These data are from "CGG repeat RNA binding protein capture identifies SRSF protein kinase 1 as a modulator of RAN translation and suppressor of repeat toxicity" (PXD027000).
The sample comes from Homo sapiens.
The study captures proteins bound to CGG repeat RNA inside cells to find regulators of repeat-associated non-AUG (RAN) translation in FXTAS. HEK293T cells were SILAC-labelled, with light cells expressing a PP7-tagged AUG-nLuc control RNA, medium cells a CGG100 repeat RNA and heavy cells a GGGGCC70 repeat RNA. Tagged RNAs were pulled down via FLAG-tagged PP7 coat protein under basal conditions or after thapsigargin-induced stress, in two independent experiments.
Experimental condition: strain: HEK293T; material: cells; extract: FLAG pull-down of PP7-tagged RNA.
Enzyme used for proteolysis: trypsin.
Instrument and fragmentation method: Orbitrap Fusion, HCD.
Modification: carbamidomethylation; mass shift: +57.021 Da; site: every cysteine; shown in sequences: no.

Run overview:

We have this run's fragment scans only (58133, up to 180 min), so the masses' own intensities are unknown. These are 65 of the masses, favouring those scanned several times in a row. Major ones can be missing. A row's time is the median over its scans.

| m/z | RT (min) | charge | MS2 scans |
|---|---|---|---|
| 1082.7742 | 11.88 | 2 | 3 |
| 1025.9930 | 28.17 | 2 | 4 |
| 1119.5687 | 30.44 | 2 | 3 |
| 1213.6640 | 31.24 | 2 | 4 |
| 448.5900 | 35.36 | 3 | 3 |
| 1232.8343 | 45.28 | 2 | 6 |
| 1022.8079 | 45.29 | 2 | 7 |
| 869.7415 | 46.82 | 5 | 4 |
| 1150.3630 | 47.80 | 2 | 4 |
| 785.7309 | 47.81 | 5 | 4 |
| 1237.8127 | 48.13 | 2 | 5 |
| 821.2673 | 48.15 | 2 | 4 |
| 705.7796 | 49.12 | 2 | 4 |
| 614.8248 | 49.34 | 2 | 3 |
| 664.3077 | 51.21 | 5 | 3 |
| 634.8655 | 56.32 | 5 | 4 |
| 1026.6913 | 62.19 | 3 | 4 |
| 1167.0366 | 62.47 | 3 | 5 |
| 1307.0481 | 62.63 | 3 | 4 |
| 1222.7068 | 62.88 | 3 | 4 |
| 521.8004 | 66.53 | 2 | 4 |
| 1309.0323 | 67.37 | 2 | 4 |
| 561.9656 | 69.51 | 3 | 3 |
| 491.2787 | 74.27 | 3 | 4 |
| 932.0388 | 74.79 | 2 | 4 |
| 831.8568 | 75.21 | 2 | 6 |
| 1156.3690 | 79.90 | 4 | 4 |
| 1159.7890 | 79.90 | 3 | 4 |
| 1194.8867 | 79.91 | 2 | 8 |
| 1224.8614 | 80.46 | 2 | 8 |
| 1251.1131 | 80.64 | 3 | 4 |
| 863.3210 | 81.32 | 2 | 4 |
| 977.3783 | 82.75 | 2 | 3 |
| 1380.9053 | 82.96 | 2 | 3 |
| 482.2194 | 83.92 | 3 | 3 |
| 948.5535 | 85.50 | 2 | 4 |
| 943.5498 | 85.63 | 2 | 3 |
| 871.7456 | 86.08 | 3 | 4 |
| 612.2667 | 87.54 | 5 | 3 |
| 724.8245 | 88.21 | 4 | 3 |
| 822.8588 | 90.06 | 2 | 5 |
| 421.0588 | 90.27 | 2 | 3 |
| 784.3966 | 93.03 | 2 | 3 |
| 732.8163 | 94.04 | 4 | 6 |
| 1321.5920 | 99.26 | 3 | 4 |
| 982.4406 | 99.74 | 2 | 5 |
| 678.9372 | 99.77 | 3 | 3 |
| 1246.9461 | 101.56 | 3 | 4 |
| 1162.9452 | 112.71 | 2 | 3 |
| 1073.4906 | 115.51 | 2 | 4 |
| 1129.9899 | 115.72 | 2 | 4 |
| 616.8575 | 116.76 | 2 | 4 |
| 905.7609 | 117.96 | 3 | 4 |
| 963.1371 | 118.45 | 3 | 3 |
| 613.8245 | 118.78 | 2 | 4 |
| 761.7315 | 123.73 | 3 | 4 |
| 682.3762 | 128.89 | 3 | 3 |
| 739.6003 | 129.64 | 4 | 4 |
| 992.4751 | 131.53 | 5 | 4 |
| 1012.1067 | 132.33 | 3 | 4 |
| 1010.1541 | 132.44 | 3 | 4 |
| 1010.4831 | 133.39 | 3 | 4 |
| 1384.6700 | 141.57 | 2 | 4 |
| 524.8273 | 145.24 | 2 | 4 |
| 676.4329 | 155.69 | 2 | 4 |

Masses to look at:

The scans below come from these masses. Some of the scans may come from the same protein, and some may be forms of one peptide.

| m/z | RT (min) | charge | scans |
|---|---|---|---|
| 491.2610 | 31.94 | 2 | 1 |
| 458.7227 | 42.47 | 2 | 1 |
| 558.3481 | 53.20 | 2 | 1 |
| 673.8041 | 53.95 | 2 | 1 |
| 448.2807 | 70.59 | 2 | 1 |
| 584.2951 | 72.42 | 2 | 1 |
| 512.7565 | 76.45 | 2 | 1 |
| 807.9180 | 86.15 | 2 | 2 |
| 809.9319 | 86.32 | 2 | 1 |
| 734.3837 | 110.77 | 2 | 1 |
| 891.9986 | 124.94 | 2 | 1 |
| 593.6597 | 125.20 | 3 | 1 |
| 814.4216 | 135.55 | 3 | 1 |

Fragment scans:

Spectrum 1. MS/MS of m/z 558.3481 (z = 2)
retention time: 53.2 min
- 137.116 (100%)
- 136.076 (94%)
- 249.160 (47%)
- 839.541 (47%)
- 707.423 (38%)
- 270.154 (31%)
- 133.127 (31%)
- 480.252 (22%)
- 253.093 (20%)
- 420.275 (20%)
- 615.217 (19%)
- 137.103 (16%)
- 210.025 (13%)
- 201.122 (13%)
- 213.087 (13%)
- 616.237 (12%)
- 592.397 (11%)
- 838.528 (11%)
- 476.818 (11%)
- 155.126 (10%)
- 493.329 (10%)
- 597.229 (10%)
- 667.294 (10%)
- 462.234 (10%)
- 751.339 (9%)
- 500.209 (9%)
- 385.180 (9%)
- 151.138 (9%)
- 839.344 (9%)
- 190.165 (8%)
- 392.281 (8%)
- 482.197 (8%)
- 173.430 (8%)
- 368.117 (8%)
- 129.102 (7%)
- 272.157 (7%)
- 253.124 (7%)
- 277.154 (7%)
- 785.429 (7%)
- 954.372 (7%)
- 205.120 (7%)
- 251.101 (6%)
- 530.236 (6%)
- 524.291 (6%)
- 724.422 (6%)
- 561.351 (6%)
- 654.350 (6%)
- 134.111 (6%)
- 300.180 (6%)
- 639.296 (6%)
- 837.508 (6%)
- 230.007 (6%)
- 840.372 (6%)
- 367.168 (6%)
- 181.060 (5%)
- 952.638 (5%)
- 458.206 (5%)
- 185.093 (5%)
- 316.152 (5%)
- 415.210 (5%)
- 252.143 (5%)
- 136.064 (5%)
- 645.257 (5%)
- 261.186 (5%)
Peak annotations:
- 151.138: y1+
- 392.281: y3+
- 493.329: y4+
- 592.397: y5+
- 707.423: y6+
- 839.541: y7+
- 420.275: y7++
- 952.638: y8+
- 476.818: y8++
- 277.154: b2+
- 724.422: b6+
- 837.508: b7+
- 133.127: y1-H2O+
- 134.111: y1-NH3+
- 261.186: y2-H2O+
- 249.160: a2+
- 316.152: int(DVT)
- 136.076: imm(Y)
Interpretation: YLK(+4)DVTLQK(+4)
Confidence: secure, 99%

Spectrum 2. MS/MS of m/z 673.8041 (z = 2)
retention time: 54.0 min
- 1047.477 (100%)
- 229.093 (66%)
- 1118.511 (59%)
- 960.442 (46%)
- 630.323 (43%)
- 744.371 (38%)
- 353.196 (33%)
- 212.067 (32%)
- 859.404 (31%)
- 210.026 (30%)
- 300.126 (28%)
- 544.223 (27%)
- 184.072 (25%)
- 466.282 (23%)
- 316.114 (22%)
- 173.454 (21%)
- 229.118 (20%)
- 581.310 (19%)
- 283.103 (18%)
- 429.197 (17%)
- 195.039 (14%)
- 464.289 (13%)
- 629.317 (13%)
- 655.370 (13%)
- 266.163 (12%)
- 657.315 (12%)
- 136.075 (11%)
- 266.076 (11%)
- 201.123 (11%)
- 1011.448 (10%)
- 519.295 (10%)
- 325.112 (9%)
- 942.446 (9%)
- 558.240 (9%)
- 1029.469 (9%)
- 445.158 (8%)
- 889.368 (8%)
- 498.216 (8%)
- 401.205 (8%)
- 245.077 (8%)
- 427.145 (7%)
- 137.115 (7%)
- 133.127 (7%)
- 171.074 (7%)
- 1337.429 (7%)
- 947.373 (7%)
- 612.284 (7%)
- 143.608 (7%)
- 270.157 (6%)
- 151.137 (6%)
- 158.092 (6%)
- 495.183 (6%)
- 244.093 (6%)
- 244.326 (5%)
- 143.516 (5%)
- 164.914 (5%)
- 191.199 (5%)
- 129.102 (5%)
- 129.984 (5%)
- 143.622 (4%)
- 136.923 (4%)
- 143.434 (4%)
Peak annotations:
- 151.137: y1+
- 266.163: y2+
- 353.196: y3+
- 466.282: y4+
- 581.310: y5+
- 744.371: y6+
- 859.404: y7+
- 960.442: y8+
- 1047.477: y9+
- 1118.511: y10+
- 229.093: b2+
- 300.126: b3+
- 133.127: y1-H2O+
- 942.446: y8-H2O+
- 1029.469: y9-H2O+
- 212.067: b2-NH3+
- 283.103: b3-NH3+
- 201.123: int(LS)
- 229.118: int(DL)
- 136.075: imm(Y)
Interpretation: NNASTDYDLSDK(+4)
Confidence: secure, 99%

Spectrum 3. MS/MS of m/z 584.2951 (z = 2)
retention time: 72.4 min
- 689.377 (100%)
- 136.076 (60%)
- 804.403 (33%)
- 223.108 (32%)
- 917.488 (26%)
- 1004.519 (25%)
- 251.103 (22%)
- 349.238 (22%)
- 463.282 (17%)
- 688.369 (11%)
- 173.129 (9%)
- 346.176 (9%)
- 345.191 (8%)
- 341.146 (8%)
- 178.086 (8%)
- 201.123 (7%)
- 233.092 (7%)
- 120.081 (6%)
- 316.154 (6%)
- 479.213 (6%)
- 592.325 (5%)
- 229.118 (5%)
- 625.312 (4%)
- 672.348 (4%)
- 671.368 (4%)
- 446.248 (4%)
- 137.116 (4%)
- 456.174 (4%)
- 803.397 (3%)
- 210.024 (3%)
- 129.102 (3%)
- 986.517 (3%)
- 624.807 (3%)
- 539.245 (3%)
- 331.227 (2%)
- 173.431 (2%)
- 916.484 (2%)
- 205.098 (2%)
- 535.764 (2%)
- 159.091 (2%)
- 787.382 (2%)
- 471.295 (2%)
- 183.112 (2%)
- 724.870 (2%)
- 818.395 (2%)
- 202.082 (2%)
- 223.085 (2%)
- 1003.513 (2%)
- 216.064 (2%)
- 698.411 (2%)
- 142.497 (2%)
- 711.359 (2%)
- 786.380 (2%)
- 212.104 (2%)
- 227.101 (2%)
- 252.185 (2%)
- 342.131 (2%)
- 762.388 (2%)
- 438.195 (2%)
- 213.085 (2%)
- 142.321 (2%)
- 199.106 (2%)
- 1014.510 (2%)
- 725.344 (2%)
Peak annotations:
- 252.185: y2+
- 349.238: y3+
- 463.282: y4+
- 592.325: y5+
- 689.377: y6+
- 345.191: y6++
- 804.403: y7+
- 917.488: y8+
- 1004.519: y9+
- 251.103: b2+
- 479.213: b4+
- 331.227: y3-H2O+
- 671.368: y6-H2O+
- 672.348: y6-NH3+
- 787.382: y7-NH3+
- 986.517: y9-H2O+
- 233.092: b2-H2O+
- 346.176: b3-H2O+
- 223.108: a2+
- 173.129: int(SL-CO)
- 183.112: int(SL-H2O)
- 199.106: int(PT)
- 201.123: int(SL)
- 212.104: int(NP)
- 213.085: int(DP)
- 227.101: int(PE)
- 229.118: int(LD)
- 341.146: int(PEN)
- 342.131: int(DPE)
- 438.195: int(PENP)
- 456.174: int(DPEN)
- 539.245: int(PENPT)
- 136.076: imm(Y)
Interpretation: YSLDPENPTK(+4)
Confidence: secure, 99%

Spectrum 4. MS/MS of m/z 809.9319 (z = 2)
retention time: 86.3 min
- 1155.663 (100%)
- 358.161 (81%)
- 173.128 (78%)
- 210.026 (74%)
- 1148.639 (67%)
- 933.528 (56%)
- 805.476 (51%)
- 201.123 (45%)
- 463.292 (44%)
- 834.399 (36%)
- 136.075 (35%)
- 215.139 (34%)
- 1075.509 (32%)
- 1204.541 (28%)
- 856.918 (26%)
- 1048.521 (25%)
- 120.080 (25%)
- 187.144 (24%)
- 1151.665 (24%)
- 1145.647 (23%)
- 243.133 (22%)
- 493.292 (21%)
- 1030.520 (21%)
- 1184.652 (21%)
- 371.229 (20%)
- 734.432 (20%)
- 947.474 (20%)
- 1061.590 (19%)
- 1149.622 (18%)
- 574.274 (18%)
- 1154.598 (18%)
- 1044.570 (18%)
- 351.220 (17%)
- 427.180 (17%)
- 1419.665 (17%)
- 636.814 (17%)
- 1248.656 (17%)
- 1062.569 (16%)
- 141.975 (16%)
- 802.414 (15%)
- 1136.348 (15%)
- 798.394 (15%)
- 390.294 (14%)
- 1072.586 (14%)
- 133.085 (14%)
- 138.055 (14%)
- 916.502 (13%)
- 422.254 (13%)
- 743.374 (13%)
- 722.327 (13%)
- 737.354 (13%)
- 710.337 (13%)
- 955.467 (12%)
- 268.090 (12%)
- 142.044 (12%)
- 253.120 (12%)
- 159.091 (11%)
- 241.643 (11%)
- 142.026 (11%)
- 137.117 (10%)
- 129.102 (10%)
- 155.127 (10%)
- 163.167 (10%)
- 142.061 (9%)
Peak annotations:
- 351.220: y3+
- 422.254: y4+
- 493.292: y5+
- 734.432: y7+
- 805.476: y8+
- 933.528: y9+
- 1061.590: y10+
- 1148.639: y11+
- 243.133: b2+
- 358.161: b3+
- 916.502: y9-NH3+
- 1044.570: y10-NH3+
- 215.139: a2+
Interpretation: IEDLSQQAQLAAAEK(+4)
Confidence: secure, 99%

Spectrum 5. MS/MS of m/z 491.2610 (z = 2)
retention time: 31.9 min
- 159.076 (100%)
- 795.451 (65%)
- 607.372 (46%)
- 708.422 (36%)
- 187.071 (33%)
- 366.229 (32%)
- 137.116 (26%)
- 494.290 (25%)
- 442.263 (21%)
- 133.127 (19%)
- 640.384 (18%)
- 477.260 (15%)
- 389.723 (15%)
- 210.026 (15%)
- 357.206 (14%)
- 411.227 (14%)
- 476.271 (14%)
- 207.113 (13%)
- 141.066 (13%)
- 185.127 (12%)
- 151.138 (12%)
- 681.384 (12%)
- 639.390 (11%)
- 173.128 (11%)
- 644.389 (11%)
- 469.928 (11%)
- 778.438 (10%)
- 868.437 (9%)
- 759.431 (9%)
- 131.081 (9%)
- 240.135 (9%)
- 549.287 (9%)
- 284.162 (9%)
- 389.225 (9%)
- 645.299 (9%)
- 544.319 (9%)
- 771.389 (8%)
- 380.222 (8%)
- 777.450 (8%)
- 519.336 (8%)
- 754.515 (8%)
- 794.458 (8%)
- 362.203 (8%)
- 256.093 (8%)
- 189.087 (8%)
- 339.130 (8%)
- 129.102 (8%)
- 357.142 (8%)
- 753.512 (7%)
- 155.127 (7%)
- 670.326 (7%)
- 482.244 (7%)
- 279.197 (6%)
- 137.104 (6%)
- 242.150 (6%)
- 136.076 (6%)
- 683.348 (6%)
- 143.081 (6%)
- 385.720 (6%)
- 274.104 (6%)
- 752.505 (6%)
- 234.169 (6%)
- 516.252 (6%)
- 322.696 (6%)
Peak annotations:
- 151.138: y1+
- 279.197: y2+
- 366.229: y3+
- 494.290: y4+
- 607.372: y5+
- 708.422: y6+
- 795.451: y7+
- 187.071: b2+
- 274.104: b3+
- 133.127: y1-H2O+
- 476.271: y4-H2O+
- 477.260: y4-NH3+
- 777.450: y7-H2O+
- 389.225: y7-H2O++
- 256.093: b3-H2O+
- 357.142: b4-H2O+
- 159.076: a2+
- 189.087: int(ST)
- 242.150: int(LQ)
Interpretation: DASTLQSQK(+4)
Confidence: secure, 99%

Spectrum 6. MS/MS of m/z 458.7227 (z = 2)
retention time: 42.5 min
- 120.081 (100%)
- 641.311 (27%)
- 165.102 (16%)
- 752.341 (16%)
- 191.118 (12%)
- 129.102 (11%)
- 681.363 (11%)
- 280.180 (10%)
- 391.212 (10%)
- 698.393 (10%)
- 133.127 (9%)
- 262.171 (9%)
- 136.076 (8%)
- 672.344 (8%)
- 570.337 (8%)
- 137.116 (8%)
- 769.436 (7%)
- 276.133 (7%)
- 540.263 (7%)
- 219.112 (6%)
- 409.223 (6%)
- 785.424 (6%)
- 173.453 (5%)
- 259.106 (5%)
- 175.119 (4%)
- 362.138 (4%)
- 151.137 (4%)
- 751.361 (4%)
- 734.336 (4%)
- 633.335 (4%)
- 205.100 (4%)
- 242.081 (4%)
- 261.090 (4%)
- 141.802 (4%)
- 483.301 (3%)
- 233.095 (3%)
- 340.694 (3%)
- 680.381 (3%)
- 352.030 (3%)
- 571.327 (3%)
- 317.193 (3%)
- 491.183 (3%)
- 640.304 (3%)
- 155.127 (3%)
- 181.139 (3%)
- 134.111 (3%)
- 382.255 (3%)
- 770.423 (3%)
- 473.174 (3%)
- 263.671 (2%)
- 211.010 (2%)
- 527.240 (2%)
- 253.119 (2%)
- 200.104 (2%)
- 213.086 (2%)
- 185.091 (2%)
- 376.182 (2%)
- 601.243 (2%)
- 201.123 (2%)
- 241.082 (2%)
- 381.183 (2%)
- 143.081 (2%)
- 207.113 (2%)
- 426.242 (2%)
Peak annotations:
- 151.137: y1+
- 280.180: y2+
- 409.223: y3+
- 540.263: y4+
- 641.311: y5+
- 276.133: b2+
- 133.127: y1-H2O+
- 134.111: y1-NH3+
- 262.171: y2-H2O+
- 391.212: y3-H2O+
- 751.361: y6-H2O+
- 752.341: y6-NH3+
- 376.182: y6-H2O++
- 259.106: b2-NH3+
- 205.100: int(TM-CO)
- 233.095: int(TM)
- 261.090: int(ME)
- 362.138: int(TME)
- 491.183: int(TMEE)
- 120.081: imm(F)
Interpretation: FQTMEEK(+4)
Confidence: secure, 99%

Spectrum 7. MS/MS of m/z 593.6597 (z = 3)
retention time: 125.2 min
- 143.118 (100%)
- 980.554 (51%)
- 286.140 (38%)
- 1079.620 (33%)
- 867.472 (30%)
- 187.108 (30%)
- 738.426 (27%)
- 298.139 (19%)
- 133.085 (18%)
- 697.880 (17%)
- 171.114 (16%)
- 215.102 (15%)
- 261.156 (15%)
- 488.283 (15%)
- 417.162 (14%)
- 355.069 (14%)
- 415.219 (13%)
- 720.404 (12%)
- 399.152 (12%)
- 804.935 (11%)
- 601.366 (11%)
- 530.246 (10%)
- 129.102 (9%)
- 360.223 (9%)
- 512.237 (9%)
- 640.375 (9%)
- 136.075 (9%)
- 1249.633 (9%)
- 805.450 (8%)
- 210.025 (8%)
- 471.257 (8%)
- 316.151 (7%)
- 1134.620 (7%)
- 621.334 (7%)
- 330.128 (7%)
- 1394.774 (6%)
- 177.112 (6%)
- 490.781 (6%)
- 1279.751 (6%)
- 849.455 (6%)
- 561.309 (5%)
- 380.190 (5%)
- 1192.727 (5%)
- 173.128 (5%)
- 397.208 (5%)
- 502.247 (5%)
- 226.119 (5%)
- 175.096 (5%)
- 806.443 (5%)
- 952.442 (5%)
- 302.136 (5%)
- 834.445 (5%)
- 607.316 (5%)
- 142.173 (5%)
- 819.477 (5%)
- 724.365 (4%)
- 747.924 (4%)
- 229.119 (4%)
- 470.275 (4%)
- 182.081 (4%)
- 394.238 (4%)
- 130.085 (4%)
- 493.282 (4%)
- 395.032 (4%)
Peak annotations:
- 261.156: y2+
- 360.223: y3+
- 488.283: y4+
- 601.366: y5+
- 738.426: y6+
- 867.472: y7+
- 980.554: y8+
- 490.781: y8++
- 1079.620: y9+
- 1279.751: y11+
- 640.375: y11++
- 1394.774: y12+
- 697.880: y12++
- 804.935: y14++
- 171.114: b2+
- 286.140: b3+
- 129.102: y1-H2O+
- 130.085: y1-NH3+
- 470.275: y4-H2O+
- 471.257: y4-NH3+
- 849.455: y7-H2O+
- 143.118: a2+
- 187.108: int(DV-CO)
- 215.102: int(DV)
- 229.119: int(LD)
- 298.139: int(DSL-H2O)
- 302.136: int(VDS)
- 316.151: int(DSL)
- 330.128: int(DVD)
- 415.219: int(VDSL)
- 417.162: int(DVDS)
Interpretation: GLDVDSLVIEHIQVNK
Confidence: secure, 99%

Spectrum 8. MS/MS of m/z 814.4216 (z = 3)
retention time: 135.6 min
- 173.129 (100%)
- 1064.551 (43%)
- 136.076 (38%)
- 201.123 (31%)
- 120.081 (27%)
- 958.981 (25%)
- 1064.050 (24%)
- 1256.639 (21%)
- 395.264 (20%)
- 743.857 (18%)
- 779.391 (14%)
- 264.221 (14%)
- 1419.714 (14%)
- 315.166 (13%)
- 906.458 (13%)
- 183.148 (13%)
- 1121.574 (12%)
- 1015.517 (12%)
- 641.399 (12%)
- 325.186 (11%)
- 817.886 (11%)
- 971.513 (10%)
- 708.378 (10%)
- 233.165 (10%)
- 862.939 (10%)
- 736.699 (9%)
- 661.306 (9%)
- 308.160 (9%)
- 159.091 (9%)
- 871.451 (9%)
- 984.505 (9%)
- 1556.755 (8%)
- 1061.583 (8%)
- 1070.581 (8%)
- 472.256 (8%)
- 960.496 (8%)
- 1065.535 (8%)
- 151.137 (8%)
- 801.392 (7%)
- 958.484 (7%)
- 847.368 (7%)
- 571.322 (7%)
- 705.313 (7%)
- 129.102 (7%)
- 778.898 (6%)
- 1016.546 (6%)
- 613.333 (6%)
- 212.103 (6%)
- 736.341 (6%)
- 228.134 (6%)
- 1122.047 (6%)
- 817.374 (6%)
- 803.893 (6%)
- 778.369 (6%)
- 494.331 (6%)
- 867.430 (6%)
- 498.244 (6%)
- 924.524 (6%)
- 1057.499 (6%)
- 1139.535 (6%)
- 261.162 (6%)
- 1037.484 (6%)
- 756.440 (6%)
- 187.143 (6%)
Peak annotations:
- 151.137: y1+
- 264.221: y2+
- 395.264: y3+
- 494.331: y4+
- 641.399: y5+
- 756.440: y6+
- 971.513: y8+
- 1070.581: y9+
- 1256.639: y11+
- 1419.714: y12+
- 1556.755: y13+
- 778.898: y13++
- 958.981: y17++
- 1015.517: y18++
- 1064.050: y19++
- 201.123: b2+
- 315.166: b3+
- 173.129: a2+
- 212.103: int(NP)
- 228.134: int(IN)
- 325.186: int(INP)
- 472.256: int(PLGGF)
- 571.322: int(PLGGFV)
- 120.081: imm(F)
- 136.076: imm(Y)
- 1064.551: y19++ M+1
Interpretation: SINPLGGFVHYGEVTNDFVMLK(+4)
Confidence: secure, 99%

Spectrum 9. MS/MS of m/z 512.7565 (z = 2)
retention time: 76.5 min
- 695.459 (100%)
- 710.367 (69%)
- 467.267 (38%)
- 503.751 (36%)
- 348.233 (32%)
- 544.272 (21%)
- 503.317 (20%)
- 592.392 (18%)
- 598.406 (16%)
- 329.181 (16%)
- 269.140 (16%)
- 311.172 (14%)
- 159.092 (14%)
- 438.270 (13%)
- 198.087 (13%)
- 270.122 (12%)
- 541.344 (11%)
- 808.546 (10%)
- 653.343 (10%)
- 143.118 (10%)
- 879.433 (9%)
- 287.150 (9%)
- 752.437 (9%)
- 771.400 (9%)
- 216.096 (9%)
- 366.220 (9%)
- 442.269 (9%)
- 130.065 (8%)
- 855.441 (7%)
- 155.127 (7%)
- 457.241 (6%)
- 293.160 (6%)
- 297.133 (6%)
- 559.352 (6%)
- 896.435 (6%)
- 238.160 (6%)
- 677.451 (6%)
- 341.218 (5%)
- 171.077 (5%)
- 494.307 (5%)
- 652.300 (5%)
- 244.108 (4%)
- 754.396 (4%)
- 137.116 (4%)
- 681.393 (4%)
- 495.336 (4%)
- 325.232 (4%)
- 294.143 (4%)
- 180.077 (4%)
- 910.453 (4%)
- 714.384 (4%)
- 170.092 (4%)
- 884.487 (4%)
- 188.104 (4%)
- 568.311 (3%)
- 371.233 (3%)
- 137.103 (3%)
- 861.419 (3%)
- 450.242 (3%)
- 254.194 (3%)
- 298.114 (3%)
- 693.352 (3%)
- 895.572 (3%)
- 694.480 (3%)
Peak annotations:
- 238.160: y2+
- 366.220: y3+
- 467.267: y4+
- 653.343: y5+
- 710.367: y6+
- 896.435: y7+
- 450.242: y4-NH3+
- 693.352: y6-NH3+
- 879.433: y7-NH3+
- 297.133: b2-H2O+
- 298.114: b2-NH3+
- 287.150: a2+
- 503.751: parent-H2O++
- 159.092: imm(W)
Interpretation: QWGWTQGR(+6)
Confidence: secure, 99%

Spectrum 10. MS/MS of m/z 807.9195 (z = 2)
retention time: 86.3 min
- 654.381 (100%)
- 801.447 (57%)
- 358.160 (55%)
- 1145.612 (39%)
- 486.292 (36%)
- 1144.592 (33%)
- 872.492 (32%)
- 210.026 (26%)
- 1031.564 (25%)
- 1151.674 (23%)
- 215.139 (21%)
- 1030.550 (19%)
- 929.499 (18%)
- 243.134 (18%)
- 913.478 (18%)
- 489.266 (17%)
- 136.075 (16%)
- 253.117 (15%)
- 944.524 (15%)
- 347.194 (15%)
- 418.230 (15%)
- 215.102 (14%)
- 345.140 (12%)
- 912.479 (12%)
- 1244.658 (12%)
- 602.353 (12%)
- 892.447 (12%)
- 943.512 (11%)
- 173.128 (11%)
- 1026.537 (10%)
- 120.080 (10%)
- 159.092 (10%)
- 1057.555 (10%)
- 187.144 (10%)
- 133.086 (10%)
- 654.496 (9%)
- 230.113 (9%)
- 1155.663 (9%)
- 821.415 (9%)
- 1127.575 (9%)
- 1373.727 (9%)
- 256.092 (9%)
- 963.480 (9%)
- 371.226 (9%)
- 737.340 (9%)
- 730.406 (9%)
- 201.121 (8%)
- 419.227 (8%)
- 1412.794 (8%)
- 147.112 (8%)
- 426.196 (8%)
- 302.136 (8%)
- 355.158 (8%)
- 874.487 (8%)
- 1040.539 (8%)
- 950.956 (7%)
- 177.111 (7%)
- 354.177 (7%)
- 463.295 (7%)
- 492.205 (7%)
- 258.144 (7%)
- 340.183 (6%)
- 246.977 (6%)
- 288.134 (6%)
Compared with scan 4, this peptide measures about 4.02 Da lighter. Recurring here: scan 4's b2+ and b3+. Moved by the same mass: that scan's y3+ to 347.194, y4+ to 418.230, y5+ to 489.266, y7+ to 730.406, y8+ to 801.447.
Peak annotations:
- 147.112: y1+
- 347.194: y3+
- 418.230: y4+
- 489.266: y5+
- 602.353: y6+
- 730.406: y7+
- 801.447: y8+
- 929.499: y9+
- 1057.555: y10+
- 1144.592: y11+
- 243.134: b2+
- 358.160: b3+
- 258.144: y2-H2O+
- 912.479: y9-NH3+
- 1040.539: y10-NH3+
- 1127.575: y11-NH3+
- 215.139: a2+
Interpretation: IEDLSQQAQLAAAEK
Confidence: secure, 99%

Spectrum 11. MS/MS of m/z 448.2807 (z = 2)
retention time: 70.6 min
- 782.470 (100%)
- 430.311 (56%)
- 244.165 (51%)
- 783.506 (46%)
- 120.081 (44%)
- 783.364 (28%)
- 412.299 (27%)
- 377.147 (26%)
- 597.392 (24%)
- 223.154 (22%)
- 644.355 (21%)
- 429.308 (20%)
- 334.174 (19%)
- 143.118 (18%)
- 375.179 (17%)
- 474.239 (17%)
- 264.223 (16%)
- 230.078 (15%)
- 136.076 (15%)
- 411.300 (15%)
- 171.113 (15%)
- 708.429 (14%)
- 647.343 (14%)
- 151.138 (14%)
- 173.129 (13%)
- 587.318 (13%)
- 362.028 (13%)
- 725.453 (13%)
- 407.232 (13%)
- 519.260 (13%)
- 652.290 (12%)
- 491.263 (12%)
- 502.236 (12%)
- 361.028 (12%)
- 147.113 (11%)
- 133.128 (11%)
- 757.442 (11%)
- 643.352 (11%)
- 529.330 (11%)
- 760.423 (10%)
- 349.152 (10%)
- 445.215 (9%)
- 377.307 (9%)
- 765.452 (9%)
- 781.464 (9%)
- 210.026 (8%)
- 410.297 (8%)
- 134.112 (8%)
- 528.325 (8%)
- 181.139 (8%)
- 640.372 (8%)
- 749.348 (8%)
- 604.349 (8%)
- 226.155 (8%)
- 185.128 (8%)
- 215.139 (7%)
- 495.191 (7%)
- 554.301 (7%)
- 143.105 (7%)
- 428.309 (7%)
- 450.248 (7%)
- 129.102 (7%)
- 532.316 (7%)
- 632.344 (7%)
Peak annotations:
- 151.138: y1+
- 264.223: y2+
- 377.307: y3+
- 597.392: y5+
- 725.453: y6+
- 782.470: y7+
- 171.113: b2+
- 519.260: b5+
- 632.344: b6+
- 133.128: y1-H2O+
- 134.112: y1-NH3+
- 708.429: y6-NH3+
- 765.452: y7-NH3+
- 502.236: b5-NH3+
- 143.118: a2+
- 491.263: a5+
- 604.349: a6+
- 334.174: int(GYL)
- 349.152: int(QGY)
- 136.076: imm(Y)
Interpretation: IGQGYLIK(+4)
Confidence: secure, 99%

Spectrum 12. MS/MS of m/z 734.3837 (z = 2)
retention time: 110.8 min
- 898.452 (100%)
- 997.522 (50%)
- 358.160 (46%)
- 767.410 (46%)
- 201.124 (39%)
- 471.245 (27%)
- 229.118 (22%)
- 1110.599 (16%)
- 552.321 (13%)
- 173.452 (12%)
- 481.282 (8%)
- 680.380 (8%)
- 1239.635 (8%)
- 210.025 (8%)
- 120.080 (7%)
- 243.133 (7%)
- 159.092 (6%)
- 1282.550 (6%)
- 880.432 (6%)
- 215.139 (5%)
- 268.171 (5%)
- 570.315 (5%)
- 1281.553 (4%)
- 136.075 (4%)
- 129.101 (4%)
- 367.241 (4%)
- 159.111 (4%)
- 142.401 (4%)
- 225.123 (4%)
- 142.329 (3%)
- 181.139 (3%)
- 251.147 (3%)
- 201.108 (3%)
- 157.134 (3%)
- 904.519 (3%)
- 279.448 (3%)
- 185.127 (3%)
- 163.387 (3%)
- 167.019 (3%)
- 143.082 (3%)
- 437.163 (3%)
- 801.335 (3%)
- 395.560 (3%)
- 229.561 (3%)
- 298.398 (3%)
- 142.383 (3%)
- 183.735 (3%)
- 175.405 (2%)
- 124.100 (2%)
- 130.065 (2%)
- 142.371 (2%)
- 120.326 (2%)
Peak annotations:
- 181.139: y1+
- 268.171: y2+
- 367.241: y3+
- 481.282: y4+
- 552.321: y5+
- 680.380: y6+
- 767.410: y7+
- 898.452: y8+
- 997.522: y9+
- 1110.599: y10+
- 1239.635: y11+
- 229.118: b2+
- 358.160: b3+
- 471.245: b4+
- 570.315: b5+
- 251.147: y2-NH3+
- 880.432: y8-H2O+
- 201.124: a2+
- 215.139: int(IE-CO)
- 225.123: int(IE-H2O)
- 243.133: int(IE)
Interpretation: DIELVMSQANVSR(+6)
Confidence: secure, 99%

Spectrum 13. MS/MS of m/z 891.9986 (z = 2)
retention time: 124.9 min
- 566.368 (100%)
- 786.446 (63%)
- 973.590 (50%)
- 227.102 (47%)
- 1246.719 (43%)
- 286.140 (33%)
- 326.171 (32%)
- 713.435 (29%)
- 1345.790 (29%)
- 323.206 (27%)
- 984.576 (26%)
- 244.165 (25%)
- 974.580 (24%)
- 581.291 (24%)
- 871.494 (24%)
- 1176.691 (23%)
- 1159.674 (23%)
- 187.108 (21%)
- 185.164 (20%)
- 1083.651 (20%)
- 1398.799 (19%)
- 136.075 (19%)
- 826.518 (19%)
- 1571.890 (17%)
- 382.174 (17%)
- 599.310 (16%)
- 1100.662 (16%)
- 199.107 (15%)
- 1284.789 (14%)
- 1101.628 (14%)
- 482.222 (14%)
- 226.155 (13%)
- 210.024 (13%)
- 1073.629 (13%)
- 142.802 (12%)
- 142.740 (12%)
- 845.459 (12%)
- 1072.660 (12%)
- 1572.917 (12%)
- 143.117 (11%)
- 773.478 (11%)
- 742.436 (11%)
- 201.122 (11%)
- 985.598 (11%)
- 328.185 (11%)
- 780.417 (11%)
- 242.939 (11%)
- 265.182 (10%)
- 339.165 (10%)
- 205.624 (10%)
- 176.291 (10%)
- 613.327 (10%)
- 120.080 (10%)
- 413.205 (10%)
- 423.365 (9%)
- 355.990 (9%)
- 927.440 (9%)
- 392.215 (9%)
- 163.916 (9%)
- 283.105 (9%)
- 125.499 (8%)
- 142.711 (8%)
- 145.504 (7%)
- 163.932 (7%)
Relative to scan 7, this peptide measures about 4.03 Da heavier. Shared peaks include that scan's b3+. Shifted by that mass: that scan's y2+ to 265.182, y7+ to 871.494, y8+ to 984.576, y9+ to 1083.651, y12+ to 1398.799.
Peak annotations:
- 265.182: y2+
- 871.494: y7+
- 984.576: y8+
- 1083.651: y9+
- 1398.799: y12+
- 286.140: b3+
- 482.222: b5-H2O+
- 143.117: a2+
Interpretation: GLDVDSLVIEHIQVNK(+4)
Confidence: favoured, 75%

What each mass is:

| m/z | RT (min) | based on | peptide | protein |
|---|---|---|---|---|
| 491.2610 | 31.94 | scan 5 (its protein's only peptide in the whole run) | DASTLQSQK(+4) | HMGN4 (rests on one peptide) |
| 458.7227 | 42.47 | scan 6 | FQTMEEK(+4) | RPL3 |
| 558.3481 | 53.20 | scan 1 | YLK(+4)DVTLQK(+4) | RPL17 |
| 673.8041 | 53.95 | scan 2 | NNASTDYDLSDK(+4) | RPL3 |
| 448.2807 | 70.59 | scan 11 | IGQGYLIK(+4) | RPL3 |
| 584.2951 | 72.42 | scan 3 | YSLDPENPTK(+4) | RPL17 |
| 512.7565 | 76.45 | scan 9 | QWGWTQGR(+6) | RPL17 |
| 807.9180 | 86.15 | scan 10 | IEDLSQQAQLAAAEK | NACA |
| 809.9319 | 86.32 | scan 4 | IEDLSQQAQLAAAEK(+4) | NACA |
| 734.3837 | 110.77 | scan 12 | DIELVMSQANVSR(+6) | NACA |
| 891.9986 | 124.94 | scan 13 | GLDVDSLVIEHIQVNK(+4) (uncertain) | RPL17, if the peptide is right |
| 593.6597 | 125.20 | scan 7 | GLDVDSLVIEHIQVNK | RPL17 |
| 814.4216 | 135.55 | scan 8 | SINPLGGFVHYGEVTNDFVMLK(+4) | RPL3 |

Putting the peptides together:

- Scans 1, 3, 7 and 9: 4 peptides of Large ribosomal subunit protein uL22 (RPL17, P18621). These scans cover residues 4-13, 47-55, 75-82 and 106-121 of its 184 residues. Scan 13 may belong here too.
- Scans 2, 6, 8 and 11: 4 peptides of Large ribosomal subunit protein uL3 (RPL3, P39023). These scans cover residues 287-294, 301-334 and 379-385 of its 403 residues.
- Scans 4, 10 and 12: 2 peptides of Nascent polypeptide-associated complex subunit alpha (NACA, Q13765). These scans cover residues 128-142 and 180-192 of its 215 residues.